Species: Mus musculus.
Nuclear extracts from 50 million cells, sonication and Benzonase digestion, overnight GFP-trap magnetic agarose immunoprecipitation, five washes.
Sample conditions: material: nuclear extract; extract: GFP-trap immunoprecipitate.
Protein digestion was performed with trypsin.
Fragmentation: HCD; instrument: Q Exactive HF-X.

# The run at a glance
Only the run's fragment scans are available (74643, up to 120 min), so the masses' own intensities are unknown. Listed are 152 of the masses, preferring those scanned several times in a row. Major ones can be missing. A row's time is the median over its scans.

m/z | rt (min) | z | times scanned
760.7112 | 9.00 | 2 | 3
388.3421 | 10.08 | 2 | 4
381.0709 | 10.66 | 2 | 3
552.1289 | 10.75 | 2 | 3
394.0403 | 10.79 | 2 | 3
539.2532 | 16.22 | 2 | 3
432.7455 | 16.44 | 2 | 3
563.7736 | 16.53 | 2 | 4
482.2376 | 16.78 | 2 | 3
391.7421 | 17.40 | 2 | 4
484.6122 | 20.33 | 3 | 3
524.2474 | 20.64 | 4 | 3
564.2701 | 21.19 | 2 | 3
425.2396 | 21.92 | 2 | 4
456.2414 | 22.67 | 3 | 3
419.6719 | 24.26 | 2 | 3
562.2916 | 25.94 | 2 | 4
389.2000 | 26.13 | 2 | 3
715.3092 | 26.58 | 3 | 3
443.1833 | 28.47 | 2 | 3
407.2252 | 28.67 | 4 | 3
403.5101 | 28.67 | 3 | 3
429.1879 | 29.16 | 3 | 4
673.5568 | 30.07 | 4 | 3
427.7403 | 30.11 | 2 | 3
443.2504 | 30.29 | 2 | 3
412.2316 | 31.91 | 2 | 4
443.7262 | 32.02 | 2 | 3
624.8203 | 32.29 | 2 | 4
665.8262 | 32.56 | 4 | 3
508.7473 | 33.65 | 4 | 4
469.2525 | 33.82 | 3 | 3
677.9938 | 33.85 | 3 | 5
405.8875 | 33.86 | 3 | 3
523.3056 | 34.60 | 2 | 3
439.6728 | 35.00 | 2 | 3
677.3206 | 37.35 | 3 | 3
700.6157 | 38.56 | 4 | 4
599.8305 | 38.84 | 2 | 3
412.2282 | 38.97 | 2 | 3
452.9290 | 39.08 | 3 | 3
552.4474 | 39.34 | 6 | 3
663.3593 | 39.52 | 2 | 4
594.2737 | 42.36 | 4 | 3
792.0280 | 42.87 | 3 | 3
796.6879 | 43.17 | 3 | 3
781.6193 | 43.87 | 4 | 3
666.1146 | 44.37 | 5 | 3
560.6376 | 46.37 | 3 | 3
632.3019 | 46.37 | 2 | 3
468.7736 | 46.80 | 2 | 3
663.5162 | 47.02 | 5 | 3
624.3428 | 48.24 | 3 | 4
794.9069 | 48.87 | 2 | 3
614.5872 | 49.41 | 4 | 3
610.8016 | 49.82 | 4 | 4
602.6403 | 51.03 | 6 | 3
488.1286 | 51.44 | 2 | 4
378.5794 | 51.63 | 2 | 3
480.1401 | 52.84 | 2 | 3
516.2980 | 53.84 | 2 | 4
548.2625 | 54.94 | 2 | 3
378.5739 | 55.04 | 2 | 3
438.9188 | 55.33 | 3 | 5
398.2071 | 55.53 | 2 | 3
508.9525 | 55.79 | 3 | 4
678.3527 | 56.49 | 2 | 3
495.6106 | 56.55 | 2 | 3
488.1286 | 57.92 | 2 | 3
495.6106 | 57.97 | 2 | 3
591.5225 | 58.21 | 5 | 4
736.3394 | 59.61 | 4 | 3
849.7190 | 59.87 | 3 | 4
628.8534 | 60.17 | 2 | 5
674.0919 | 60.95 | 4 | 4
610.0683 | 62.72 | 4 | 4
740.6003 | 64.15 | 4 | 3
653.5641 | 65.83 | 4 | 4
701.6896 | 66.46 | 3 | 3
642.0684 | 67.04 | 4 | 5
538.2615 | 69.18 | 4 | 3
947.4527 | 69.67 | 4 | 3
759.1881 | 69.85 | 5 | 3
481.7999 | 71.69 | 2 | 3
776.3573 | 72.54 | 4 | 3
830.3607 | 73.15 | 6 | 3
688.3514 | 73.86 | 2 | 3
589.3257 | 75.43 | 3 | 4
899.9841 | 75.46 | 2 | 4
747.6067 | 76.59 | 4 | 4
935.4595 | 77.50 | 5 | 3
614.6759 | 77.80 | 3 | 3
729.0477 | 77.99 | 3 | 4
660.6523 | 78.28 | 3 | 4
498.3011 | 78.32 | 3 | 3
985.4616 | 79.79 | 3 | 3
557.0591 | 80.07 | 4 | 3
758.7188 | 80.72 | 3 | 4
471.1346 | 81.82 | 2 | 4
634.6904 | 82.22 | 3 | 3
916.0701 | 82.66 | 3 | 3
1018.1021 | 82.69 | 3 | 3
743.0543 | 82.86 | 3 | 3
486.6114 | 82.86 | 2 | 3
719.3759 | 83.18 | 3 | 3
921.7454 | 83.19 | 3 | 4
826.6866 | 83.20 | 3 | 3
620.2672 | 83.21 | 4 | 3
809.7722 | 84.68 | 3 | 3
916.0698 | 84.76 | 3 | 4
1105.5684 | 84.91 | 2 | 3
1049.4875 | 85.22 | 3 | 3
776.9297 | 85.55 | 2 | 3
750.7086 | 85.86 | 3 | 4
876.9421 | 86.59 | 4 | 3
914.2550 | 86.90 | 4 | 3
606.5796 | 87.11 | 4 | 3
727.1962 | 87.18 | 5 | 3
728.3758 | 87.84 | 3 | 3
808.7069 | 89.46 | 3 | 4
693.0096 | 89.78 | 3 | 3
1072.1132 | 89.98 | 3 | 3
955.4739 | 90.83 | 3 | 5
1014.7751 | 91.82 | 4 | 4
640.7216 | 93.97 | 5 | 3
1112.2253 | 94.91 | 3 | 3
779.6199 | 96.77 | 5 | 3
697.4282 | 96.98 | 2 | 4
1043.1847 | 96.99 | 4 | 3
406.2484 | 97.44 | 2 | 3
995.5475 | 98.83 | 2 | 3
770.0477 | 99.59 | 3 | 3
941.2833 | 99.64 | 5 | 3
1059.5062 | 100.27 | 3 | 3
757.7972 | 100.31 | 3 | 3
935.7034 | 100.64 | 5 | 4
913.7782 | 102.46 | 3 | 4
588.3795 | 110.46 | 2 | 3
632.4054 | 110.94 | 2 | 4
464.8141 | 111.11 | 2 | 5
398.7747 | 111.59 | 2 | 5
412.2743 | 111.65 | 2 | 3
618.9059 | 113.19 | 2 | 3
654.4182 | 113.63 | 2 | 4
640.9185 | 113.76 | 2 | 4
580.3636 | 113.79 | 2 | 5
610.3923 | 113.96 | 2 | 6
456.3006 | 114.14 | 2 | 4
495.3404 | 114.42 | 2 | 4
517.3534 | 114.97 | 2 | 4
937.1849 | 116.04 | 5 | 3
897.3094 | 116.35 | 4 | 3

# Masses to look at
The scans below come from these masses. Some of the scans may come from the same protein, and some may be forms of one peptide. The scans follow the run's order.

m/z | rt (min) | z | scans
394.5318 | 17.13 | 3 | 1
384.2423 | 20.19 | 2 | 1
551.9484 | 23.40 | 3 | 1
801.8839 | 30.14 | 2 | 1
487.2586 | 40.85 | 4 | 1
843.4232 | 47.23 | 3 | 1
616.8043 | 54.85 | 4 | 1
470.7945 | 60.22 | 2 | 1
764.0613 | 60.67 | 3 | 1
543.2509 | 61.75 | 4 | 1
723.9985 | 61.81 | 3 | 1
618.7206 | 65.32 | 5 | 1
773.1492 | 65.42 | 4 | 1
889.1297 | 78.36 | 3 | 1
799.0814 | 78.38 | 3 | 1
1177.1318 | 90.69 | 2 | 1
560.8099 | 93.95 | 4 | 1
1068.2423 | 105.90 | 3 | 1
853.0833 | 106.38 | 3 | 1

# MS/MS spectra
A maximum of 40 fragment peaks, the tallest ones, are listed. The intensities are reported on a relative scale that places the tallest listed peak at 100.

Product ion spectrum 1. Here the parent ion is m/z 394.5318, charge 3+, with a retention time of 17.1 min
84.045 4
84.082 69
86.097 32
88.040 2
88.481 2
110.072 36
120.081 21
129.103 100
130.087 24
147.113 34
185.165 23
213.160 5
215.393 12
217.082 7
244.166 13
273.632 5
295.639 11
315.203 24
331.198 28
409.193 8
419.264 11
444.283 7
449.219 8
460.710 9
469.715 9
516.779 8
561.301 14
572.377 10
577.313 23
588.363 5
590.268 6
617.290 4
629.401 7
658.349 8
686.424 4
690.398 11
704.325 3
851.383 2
Peak annotations:
147.113: y1
244.166: y2
331.198: y3
409.193: b3
273.632: b4(2+)
704.325: b6
469.715: b8(2+)
129.103: y1-18
130.087: y1-17
460.710: b8-18(2+)
84.082: Imm-K-17
88.040: Imm-D
110.072: Imm-H
120.081: Imm-F
Interpretation: HRDHSAFSPK, confident
Protein: RNA-binding protein 48 (Rbm48, Q8K2X2)

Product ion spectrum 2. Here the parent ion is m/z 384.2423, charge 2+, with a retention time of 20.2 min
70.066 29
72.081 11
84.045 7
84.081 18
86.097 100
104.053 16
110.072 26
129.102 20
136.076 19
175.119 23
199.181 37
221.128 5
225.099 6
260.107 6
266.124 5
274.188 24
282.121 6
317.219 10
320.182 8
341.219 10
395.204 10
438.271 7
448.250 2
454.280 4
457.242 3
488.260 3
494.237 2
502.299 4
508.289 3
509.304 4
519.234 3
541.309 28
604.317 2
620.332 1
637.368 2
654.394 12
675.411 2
Peak annotations:
317.219: y3
454.280: y4
541.309: y5
654.394: y6
508.289: b5
129.102: y1-18
637.368: y6-17
199.181: a2
225.099: int SH
282.121: int SHG
395.204: int ISHG
84.081: Imm-K-17
86.097: Imm-L/I
110.072: Imm-H
Interpretation: IISHGIK, confident
Protein: Inhibitor of Bruton tyrosine kinase (Ibtk, Q6ZPR6)

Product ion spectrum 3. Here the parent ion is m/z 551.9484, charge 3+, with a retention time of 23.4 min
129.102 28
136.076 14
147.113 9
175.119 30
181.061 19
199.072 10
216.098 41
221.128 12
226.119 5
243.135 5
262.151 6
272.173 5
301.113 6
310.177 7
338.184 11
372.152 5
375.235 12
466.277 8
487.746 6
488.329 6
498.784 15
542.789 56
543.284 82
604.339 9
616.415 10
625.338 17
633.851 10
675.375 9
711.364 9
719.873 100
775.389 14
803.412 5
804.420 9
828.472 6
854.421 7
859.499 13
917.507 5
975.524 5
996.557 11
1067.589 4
Peak annotations:
175.119: y1
262.151: y2
375.235: y3
616.415: y5
859.499: y7
996.557: y8
498.784: y8(2+)
1067.589: y9
633.851: y11(2+)
719.873: y13(2+)
216.098: b2
625.338: y11-17(2+)
711.364: y13-17(2+)
775.389: y14-17(2+)
199.072: b2-17
301.113: int QGD
372.152: int GDQA
Interpretation: SQGDQAAHQDKILSR, confident
Protein: NHS-like protein 1 (Nhsl1, Q8CAF4)

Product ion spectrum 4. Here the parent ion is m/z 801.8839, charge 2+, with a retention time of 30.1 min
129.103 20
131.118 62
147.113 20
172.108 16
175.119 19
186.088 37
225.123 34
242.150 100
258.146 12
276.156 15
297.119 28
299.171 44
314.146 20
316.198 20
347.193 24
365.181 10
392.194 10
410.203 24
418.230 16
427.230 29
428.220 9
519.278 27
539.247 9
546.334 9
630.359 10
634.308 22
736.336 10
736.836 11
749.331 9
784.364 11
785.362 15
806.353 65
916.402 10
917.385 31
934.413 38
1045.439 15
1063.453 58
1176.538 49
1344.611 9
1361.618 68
Peak annotations:
147.113: y1
276.156: y2
347.193: y3
418.230: y4
519.278: y5
634.308: y6
749.331: y7
806.353: y8
934.413: y9
1063.453: y10
1176.538: y11
1361.618: y13
242.150: b2
299.171: b3
427.230: b4
129.103: y1-18
258.146: y2-18
916.402: y9-18
917.385: y9-17
1045.439: y10-18
736.336: y14-18(2+)
736.836: y14-17(2+)
225.123: b2-17
410.203: b4-17
186.088: int QG
314.146: int QGQ
Interpretation: LQGQLEQGDDTAAEK, confident
Protein: ATP-binding cassette sub-family F member 1 (Abcf1, Q6P542)

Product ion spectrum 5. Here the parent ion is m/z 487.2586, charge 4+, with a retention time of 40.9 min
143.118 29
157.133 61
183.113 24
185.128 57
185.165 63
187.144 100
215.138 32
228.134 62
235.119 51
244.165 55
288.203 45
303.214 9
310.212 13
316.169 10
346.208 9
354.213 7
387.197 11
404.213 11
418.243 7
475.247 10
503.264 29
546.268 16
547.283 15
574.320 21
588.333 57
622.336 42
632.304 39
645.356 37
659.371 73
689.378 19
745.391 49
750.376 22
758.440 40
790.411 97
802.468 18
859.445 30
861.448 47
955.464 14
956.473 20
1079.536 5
Peak annotations:
303.214: y2
418.243: y3
547.283: y4
1079.536: y9
750.376: y13(2+)
546.268: y14(3+)
310.212: b3
185.165: a2
Interpretation: VIPHFTATADAFKEDRK, probable
Protein: Protein disulfide-isomerase A5 (Pdia5, Q921X9)

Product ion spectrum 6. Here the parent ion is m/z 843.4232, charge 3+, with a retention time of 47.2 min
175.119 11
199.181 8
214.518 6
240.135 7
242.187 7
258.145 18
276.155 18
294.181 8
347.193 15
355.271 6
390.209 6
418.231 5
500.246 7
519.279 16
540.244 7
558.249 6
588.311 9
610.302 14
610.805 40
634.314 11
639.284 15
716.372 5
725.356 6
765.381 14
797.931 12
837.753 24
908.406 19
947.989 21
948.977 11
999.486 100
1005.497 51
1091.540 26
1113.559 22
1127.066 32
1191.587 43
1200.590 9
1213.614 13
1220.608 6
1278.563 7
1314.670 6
Relative to scan 4, this peptide measures about 925.49 Da heavier. The peaks in common include scan 4's y2, y3, y4, y5 and y6.
Peak annotations:
276.155: y2
347.193: y3
418.231: y4
519.279: y5
634.314: y6
797.931: b13(2+)
947.989: b16(2+)
1005.497: b17(2+)
1091.540: b19(2+)
1127.066: b20(2+)
1191.587: b21(2+)
258.145: y2-18
948.977: y17-18(2+)
199.181: a2
837.753: precursor-17(3+)
Interpretation: LLEEERRLQGQLEQGDDTAAEK, probable
Protein: ATP-binding cassette sub-family F member 1 (Abcf1, Q6P542)
Looks chimeric with: SATNTTLPHMLMSQR (2+, m/z 844.42): y1 175.119, y3 390.209, y6 765.381, y8 999.486, y10 1213.614, y11 1314.670

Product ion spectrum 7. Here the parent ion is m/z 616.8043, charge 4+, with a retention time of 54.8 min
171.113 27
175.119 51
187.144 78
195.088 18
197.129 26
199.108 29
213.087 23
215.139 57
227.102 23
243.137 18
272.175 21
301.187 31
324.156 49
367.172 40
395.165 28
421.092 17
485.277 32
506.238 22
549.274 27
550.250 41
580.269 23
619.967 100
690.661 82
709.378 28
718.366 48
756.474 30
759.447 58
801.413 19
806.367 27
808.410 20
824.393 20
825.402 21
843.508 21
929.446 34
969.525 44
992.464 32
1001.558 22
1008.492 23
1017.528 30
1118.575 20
Peak annotations:
756.474: y7
843.508: y8
1001.558: y10
580.269: b5
806.367: b7
992.464: b8
Interpretation: QQPPEPEWIGDGEGTSPADKVVK, probable
Protein: ATP-binding cassette sub-family F member 1 (Abcf1, Q6P542)

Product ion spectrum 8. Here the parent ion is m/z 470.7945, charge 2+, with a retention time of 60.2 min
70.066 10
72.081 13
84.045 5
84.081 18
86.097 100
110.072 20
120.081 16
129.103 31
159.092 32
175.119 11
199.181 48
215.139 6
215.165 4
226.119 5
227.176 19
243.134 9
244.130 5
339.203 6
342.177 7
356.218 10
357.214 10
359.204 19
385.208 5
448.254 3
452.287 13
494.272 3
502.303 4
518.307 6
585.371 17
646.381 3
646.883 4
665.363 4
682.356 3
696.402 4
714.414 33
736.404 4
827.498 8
Peak annotations:
175.119: y1
359.204: y3
585.371: y5
714.414: y6
827.498: y7
227.176: b2
356.218: b3
342.177: y3-17
696.402: y6-18
199.181: a2
215.139: int LE-28
243.134: int LE
70.066: Imm-P
84.045: Imm-E-18
86.097: Imm-L/I
Interpretation: ILELLPSR, confident
Protein: rRNA methyltransferase 2, mitochondrial (Mrm2, Q9CPY0)

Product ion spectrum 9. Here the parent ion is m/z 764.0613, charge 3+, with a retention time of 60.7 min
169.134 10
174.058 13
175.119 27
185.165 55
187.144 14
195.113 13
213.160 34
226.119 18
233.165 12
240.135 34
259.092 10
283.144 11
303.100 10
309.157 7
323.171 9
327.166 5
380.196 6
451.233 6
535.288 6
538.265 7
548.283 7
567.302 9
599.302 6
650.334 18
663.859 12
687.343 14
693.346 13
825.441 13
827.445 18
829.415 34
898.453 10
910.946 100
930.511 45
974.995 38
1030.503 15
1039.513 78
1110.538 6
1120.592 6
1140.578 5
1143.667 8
Peak annotations:
175.119: y1
827.445: y7
535.288: y9(2+)
663.859: y11(2+)
829.415: y14(2+)
910.946: y15(2+)
974.995: y16(2+)
650.334: y16(3+)
1039.513: y17(2+)
693.346: y17(3+)
213.160: b2
1030.503: y17-18(2+)
185.165: a2
Interpretation: LVEKYESDRTELGFTSFIR, probable
Protein: Protein disulfide-isomerase A5 (Pdia5, Q921X9)

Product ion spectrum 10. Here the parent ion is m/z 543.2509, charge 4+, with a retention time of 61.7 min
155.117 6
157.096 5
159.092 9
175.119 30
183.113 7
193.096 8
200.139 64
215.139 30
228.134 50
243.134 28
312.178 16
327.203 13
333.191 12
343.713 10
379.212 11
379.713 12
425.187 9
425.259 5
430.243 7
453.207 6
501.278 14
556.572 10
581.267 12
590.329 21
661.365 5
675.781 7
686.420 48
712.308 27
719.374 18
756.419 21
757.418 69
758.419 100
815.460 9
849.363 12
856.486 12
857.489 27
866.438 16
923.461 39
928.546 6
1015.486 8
Peak annotations:
175.119: y1
453.207: y3
581.267: y4
712.308: y5
849.363: y6
425.187: y6(2+)
556.572: y13(3+)
243.134: b2
675.781: y11-17(2+)
215.139: a2
Interpretation: IELFHYQDGAFHMQYDR, probable
Protein: Protein disulfide-isomerase A5 (Pdia5, Q921X9)
Looks chimeric with: YGFEGSLWK (2+, m/z 543.77): y2 333.191, y5 590.329, y6 719.374, y7 866.438, y8 923.461

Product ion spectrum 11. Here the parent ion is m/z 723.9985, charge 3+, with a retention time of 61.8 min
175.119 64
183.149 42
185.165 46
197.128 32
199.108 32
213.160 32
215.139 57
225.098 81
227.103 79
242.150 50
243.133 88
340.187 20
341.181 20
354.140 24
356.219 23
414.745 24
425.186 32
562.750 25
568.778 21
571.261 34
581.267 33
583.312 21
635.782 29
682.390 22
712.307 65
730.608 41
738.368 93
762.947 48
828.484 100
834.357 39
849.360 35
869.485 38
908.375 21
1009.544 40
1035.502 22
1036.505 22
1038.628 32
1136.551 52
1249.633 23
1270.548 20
The same neutral mass as scan 10, in a different charge state and at about the same time. Shared peaks include that scan's b2, y1, y4, y5, y6 and y6(2+).
Peak annotations:
175.119: y1
581.267: y4
712.307: y5
849.360: y6
425.186: y6(2+)
562.750: y9(2+)
834.357: y13(2+)
243.133: b2
356.219: b3
215.139: a2
Interpretation: IELFHYQDGAFHMQYDR, confident
Protein: Protein disulfide-isomerase A5 (Pdia5, Q921X9)

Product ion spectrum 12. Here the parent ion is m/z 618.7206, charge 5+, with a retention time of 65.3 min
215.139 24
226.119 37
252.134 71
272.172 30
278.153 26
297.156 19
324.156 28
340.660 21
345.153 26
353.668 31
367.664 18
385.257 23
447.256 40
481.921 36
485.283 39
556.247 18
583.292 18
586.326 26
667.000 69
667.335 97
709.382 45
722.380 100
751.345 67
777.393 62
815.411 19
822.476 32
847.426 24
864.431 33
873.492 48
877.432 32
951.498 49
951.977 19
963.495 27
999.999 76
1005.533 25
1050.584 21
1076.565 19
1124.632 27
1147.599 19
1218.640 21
Peak annotations:
278.153: y2
877.432: y7
1005.533: y8
1076.565: y9
1147.599: y10
1218.640: y11
722.380: y13(2+)
481.921: y13(3+)
999.999: y18(2+)
667.000: y18(3+)
340.660: b6(2+)
751.345: b7
864.431: b8
963.495: b9
367.664: b7-17(2+)
815.411: b15-17(2+)
226.119: int PQ
297.156: int PQA
324.156: int PPE
556.247: int PPEMT
667.335: y18(3+) M+1
Interpretation: INHSNNAIVKPPEMTPQAAAKELEEVMK, probable
Protein: Splicing regulatory glutamine/lysine-rich protein 1 (Srek1, Q8BZX4)

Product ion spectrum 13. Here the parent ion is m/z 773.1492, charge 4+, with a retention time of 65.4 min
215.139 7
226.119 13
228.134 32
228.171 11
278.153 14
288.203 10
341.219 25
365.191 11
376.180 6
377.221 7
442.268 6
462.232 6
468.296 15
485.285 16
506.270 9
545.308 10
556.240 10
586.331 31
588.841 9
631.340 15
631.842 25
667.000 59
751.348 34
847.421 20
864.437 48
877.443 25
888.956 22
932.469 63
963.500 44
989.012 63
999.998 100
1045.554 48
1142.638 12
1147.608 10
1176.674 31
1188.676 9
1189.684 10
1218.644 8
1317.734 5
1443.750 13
Same neutral mass as scan 12, in a different charge state and at about the same time. Shared peaks include that scan's b8, b9, y2, y7, y10, y11, y18(2+) and y18(3+).
Peak annotations:
278.153: y2
377.221: y3
506.270: y4
877.443: y7
1147.608: y10
1218.644: y11
1443.750: y13
999.998: y18(2+)
667.000: y18(3+)
228.134: b2
365.191: b3
751.348: b7
376.180: b7(2+)
864.437: b8
963.500: b9
226.119: int PQ
228.171: int VK
442.268: int AKEL
556.240: int PPEMT
Interpretation: INHSNNAIVKPPEMTPQAAAKELEEVMK, probable
Protein: Splicing regulatory glutamine/lysine-rich protein 1 (Srek1, Q8BZX4)

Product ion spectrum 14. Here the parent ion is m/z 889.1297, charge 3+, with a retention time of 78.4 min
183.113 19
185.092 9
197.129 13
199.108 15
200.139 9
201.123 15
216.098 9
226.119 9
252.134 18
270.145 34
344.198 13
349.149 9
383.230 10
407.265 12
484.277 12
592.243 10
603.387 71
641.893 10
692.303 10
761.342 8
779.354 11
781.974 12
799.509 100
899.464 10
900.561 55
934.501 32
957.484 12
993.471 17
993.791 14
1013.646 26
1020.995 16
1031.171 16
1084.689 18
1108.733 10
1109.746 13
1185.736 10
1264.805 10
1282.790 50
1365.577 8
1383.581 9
Peak annotations:
407.265: y3
603.387: y5
799.509: y7
900.561: y8
1013.646: y9
1084.689: y10
1185.736: y11
1282.790: y12
641.893: y12(2+)
201.123: b2
779.354: b8
1383.581: b14
183.113: b2-18
270.145: b3-18
761.342: b8-18
1365.577: b14-18
185.092: int SP
197.129: int PV
199.108: int TP
216.098: int SQ
344.198: int PVF
383.230: int PTAL
484.277: int PTALT
Interpretation: VTSPSSGYSSQSNTPTALTPVPVFLK, probable
Protein: NHS-like protein 1 (Nhsl1, Q8CAF4)

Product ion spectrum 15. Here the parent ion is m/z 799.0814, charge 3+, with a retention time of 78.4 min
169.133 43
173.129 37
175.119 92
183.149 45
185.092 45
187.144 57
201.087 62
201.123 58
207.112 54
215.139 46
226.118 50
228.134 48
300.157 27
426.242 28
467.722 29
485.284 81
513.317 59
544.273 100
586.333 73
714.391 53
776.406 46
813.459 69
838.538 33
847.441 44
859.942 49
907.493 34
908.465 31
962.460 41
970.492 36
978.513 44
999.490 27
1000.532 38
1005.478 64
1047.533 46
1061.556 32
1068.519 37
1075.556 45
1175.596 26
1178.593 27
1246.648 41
Peak annotations:
544.273: y5
859.942: y17(2+)
201.087: b2
300.157: b3
847.441: b8
1075.556: b11
1061.556: y10-18
1175.596: y11-17
907.493: y18-18(2+)
Interpretation: EAVYTLGLNGGQLGHLLDPNGEK, probable
Protein: Inhibitor of Bruton tyrosine kinase (Ibtk, Q6ZPR6)

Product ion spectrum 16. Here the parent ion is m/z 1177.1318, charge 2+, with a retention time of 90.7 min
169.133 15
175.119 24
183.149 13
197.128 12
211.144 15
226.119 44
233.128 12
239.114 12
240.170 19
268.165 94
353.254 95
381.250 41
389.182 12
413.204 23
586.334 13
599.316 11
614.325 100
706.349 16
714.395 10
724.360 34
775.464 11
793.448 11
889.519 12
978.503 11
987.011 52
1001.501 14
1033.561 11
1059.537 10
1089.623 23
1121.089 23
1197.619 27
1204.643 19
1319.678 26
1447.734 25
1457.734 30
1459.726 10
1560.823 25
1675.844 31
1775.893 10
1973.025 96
Peak annotations:
175.119: y1
775.464: y7
889.519: y8
1089.623: y10
1204.643: y11
1319.678: y12
1447.734: y13
1560.823: y14
1675.844: y15
1973.025: y18
987.011: y18(2+)
211.144: b2
268.165: b3
381.250: b4
793.448: b8
978.503: y18-17(2+)
183.149: a2
240.170: a3
353.254: a4
413.204: int PTVD
Interpretation: LPGIPTVDLQDDSLNTTATLIR, confident
Protein: RNA-binding protein 48 (Rbm48, Q8K2X2)

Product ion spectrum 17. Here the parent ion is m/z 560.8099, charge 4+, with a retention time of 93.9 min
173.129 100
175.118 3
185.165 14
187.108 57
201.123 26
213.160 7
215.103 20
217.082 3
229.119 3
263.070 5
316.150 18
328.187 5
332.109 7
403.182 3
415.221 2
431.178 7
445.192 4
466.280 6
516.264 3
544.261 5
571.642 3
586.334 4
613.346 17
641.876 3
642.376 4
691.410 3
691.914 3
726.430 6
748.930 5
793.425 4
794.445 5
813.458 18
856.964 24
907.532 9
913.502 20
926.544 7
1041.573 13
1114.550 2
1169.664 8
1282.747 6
Peak annotations:
466.280: y3
613.346: y4
726.430: y5
813.458: y6
926.544: y7
1041.573: y8
1169.664: y9
1282.747: y10
641.876: y10(2+)
691.410: y11(2+)
748.930: y12(2+)
856.964: y14(2+)
571.642: y14(3+)
913.502: y15(2+)
201.123: b2
316.150: b3
415.221: b4
173.129: a2
185.165: int VL-28
187.108: int DV-28
213.160: int VL
215.103: int DV
217.082: int SE
229.119: int LD
328.187: int LDV
332.109: int SED
431.178: int SEDV
445.192: int LSED
642.376: y10(2+) M+1
691.914: y11(2+) M+1
Interpretation: SLDVLSEDVLKDLSIFYRK, confident
Protein: Inhibitor of Bruton tyrosine kinase (Ibtk, Q6ZPR6)

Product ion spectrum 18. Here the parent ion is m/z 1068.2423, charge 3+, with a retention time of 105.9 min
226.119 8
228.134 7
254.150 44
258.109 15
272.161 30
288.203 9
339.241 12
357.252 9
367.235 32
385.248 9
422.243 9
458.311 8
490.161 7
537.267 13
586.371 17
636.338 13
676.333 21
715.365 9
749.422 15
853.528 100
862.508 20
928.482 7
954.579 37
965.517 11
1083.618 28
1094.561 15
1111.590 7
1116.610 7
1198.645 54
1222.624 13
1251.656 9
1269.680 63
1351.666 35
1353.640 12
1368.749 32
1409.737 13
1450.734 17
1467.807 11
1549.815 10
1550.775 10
Peak annotations:
288.203: y2
458.311: y4
586.371: y5
853.528: y8
954.579: y9
1083.618: y10
1198.645: y11
1269.680: y12
1368.749: y13
1467.807: y14
1409.737: y26(2+)
272.161: b3
385.248: b4
254.150: b3-18
367.235: b4-18
357.252: a4
228.134: int NI
258.109: int EQ
422.243: int IPPN
490.161: int CEQE
537.267: int PPNID
636.338: int PPNIDV
Interpretation: ALSIPPNIDVLLCEQEVVADETPAVQAVLR, probable
Protein: ATP-binding cassette sub-family F member 1 (Abcf1, Q6P542)

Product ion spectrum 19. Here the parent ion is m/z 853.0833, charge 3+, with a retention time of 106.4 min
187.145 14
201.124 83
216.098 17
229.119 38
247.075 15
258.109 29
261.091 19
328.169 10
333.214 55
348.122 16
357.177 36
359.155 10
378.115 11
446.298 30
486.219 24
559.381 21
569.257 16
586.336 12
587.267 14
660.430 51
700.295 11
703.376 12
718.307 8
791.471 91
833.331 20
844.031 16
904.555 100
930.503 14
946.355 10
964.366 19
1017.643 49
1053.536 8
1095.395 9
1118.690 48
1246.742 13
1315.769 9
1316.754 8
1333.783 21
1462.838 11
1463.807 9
Peak annotations:
333.214: y3
446.298: y4
559.381: y5
660.430: y6
791.471: y7
904.555: y8
1017.643: y9
1118.690: y10
1246.742: y11
1333.783: y12
229.119: b2
357.177: b3
486.219: b4
587.267: b5
718.307: b6
833.331: b7
964.366: b8
1315.769: y12-18
1316.754: y12-17
569.257: b5-18
700.295: b6-18
946.355: b8-18
201.124: a2
216.098: int SQ
247.075: int MD
258.109: int QE
261.091: int ME
348.122: int TMD
359.155: int QET
378.115: int MDM
Interpretation: DLQETMDMMESQTLLMTLLSVK, confident
Protein: HAUS augmin-like complex subunit 8 (Haus8, Q99L00)

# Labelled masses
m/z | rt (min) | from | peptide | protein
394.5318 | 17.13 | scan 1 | HRDHSAFSPK | Rbm48
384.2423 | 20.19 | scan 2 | IISHGIK | Ibtk
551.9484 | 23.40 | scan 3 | SQGDQAAHQDKILSR | Nhsl1
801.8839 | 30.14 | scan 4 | LQGQLEQGDDTAAEK | Abcf1
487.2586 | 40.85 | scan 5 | VIPHFTATADAFKEDRK | Pdia5
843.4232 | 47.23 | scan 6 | LLEEERRLQGQLEQGDDTAAEK | Abcf1
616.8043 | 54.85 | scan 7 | QQPPEPEWIGDGEGTSPADKVVK | Abcf1
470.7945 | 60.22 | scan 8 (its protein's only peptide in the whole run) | ILELLPSR | Mrm2 (rests on one peptide)
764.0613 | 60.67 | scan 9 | LVEKYESDRTELGFTSFIR | Pdia5
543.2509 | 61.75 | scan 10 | IELFHYQDGAFHMQYDR | Pdia5
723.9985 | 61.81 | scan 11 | IELFHYQDGAFHMQYDR | Pdia5
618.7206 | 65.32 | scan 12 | INHSNNAIVKPPEMTPQAAAKELEEVMK | Srek1
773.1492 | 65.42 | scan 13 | INHSNNAIVKPPEMTPQAAAKELEEVMK | Srek1
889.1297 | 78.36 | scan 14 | VTSPSSGYSSQSNTPTALTPVPVFLK | Nhsl1
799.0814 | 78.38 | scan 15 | EAVYTLGLNGGQLGHLLDPNGEK | Ibtk
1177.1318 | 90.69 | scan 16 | LPGIPTVDLQDDSLNTTATLIR | Rbm48
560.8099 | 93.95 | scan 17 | SLDVLSEDVLKDLSIFYRK | Ibtk
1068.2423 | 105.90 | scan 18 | ALSIPPNIDVLLCEQEVVADETPAVQAVLR | Abcf1
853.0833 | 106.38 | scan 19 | DLQETMDMMESQTLLMTLLSVK | Haus8

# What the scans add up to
- Scans 1 and 16: 2 peptides of RNA-binding protein 48 (Rbm48, Q8K2X2). These scans cover residues 241-250 and 317-338 of its 371 residues.
- Scans 2, 15 and 17: 3 peptides of Inhibitor of Bruton tyrosine kinase (Ibtk, Q6ZPR6). These scans cover residues 302-324, 912-930 and 1146-1152 of its 1352 residues.
- Scans 3 and 14: 2 peptides of NHS-like protein 1 (Nhsl1, Q8CAF4). These scans cover residues 641-655 and 839-864 of its 1587 residues.
- Scans 4, 6, 7 and 18: 4 peptides of ATP-binding cassette sub-family F member 1 (Abcf1, Q6P542). These scans cover residues 7-29, 345-374 and 382-403 of its 837 residues.
- Scans 5, 9, 10 and 11: 3 peptides of Protein disulfide-isomerase A5 (Pdia5, Q921X9). These scans cover residues 106-122, 430-446 and 482-500 of its 517 residues.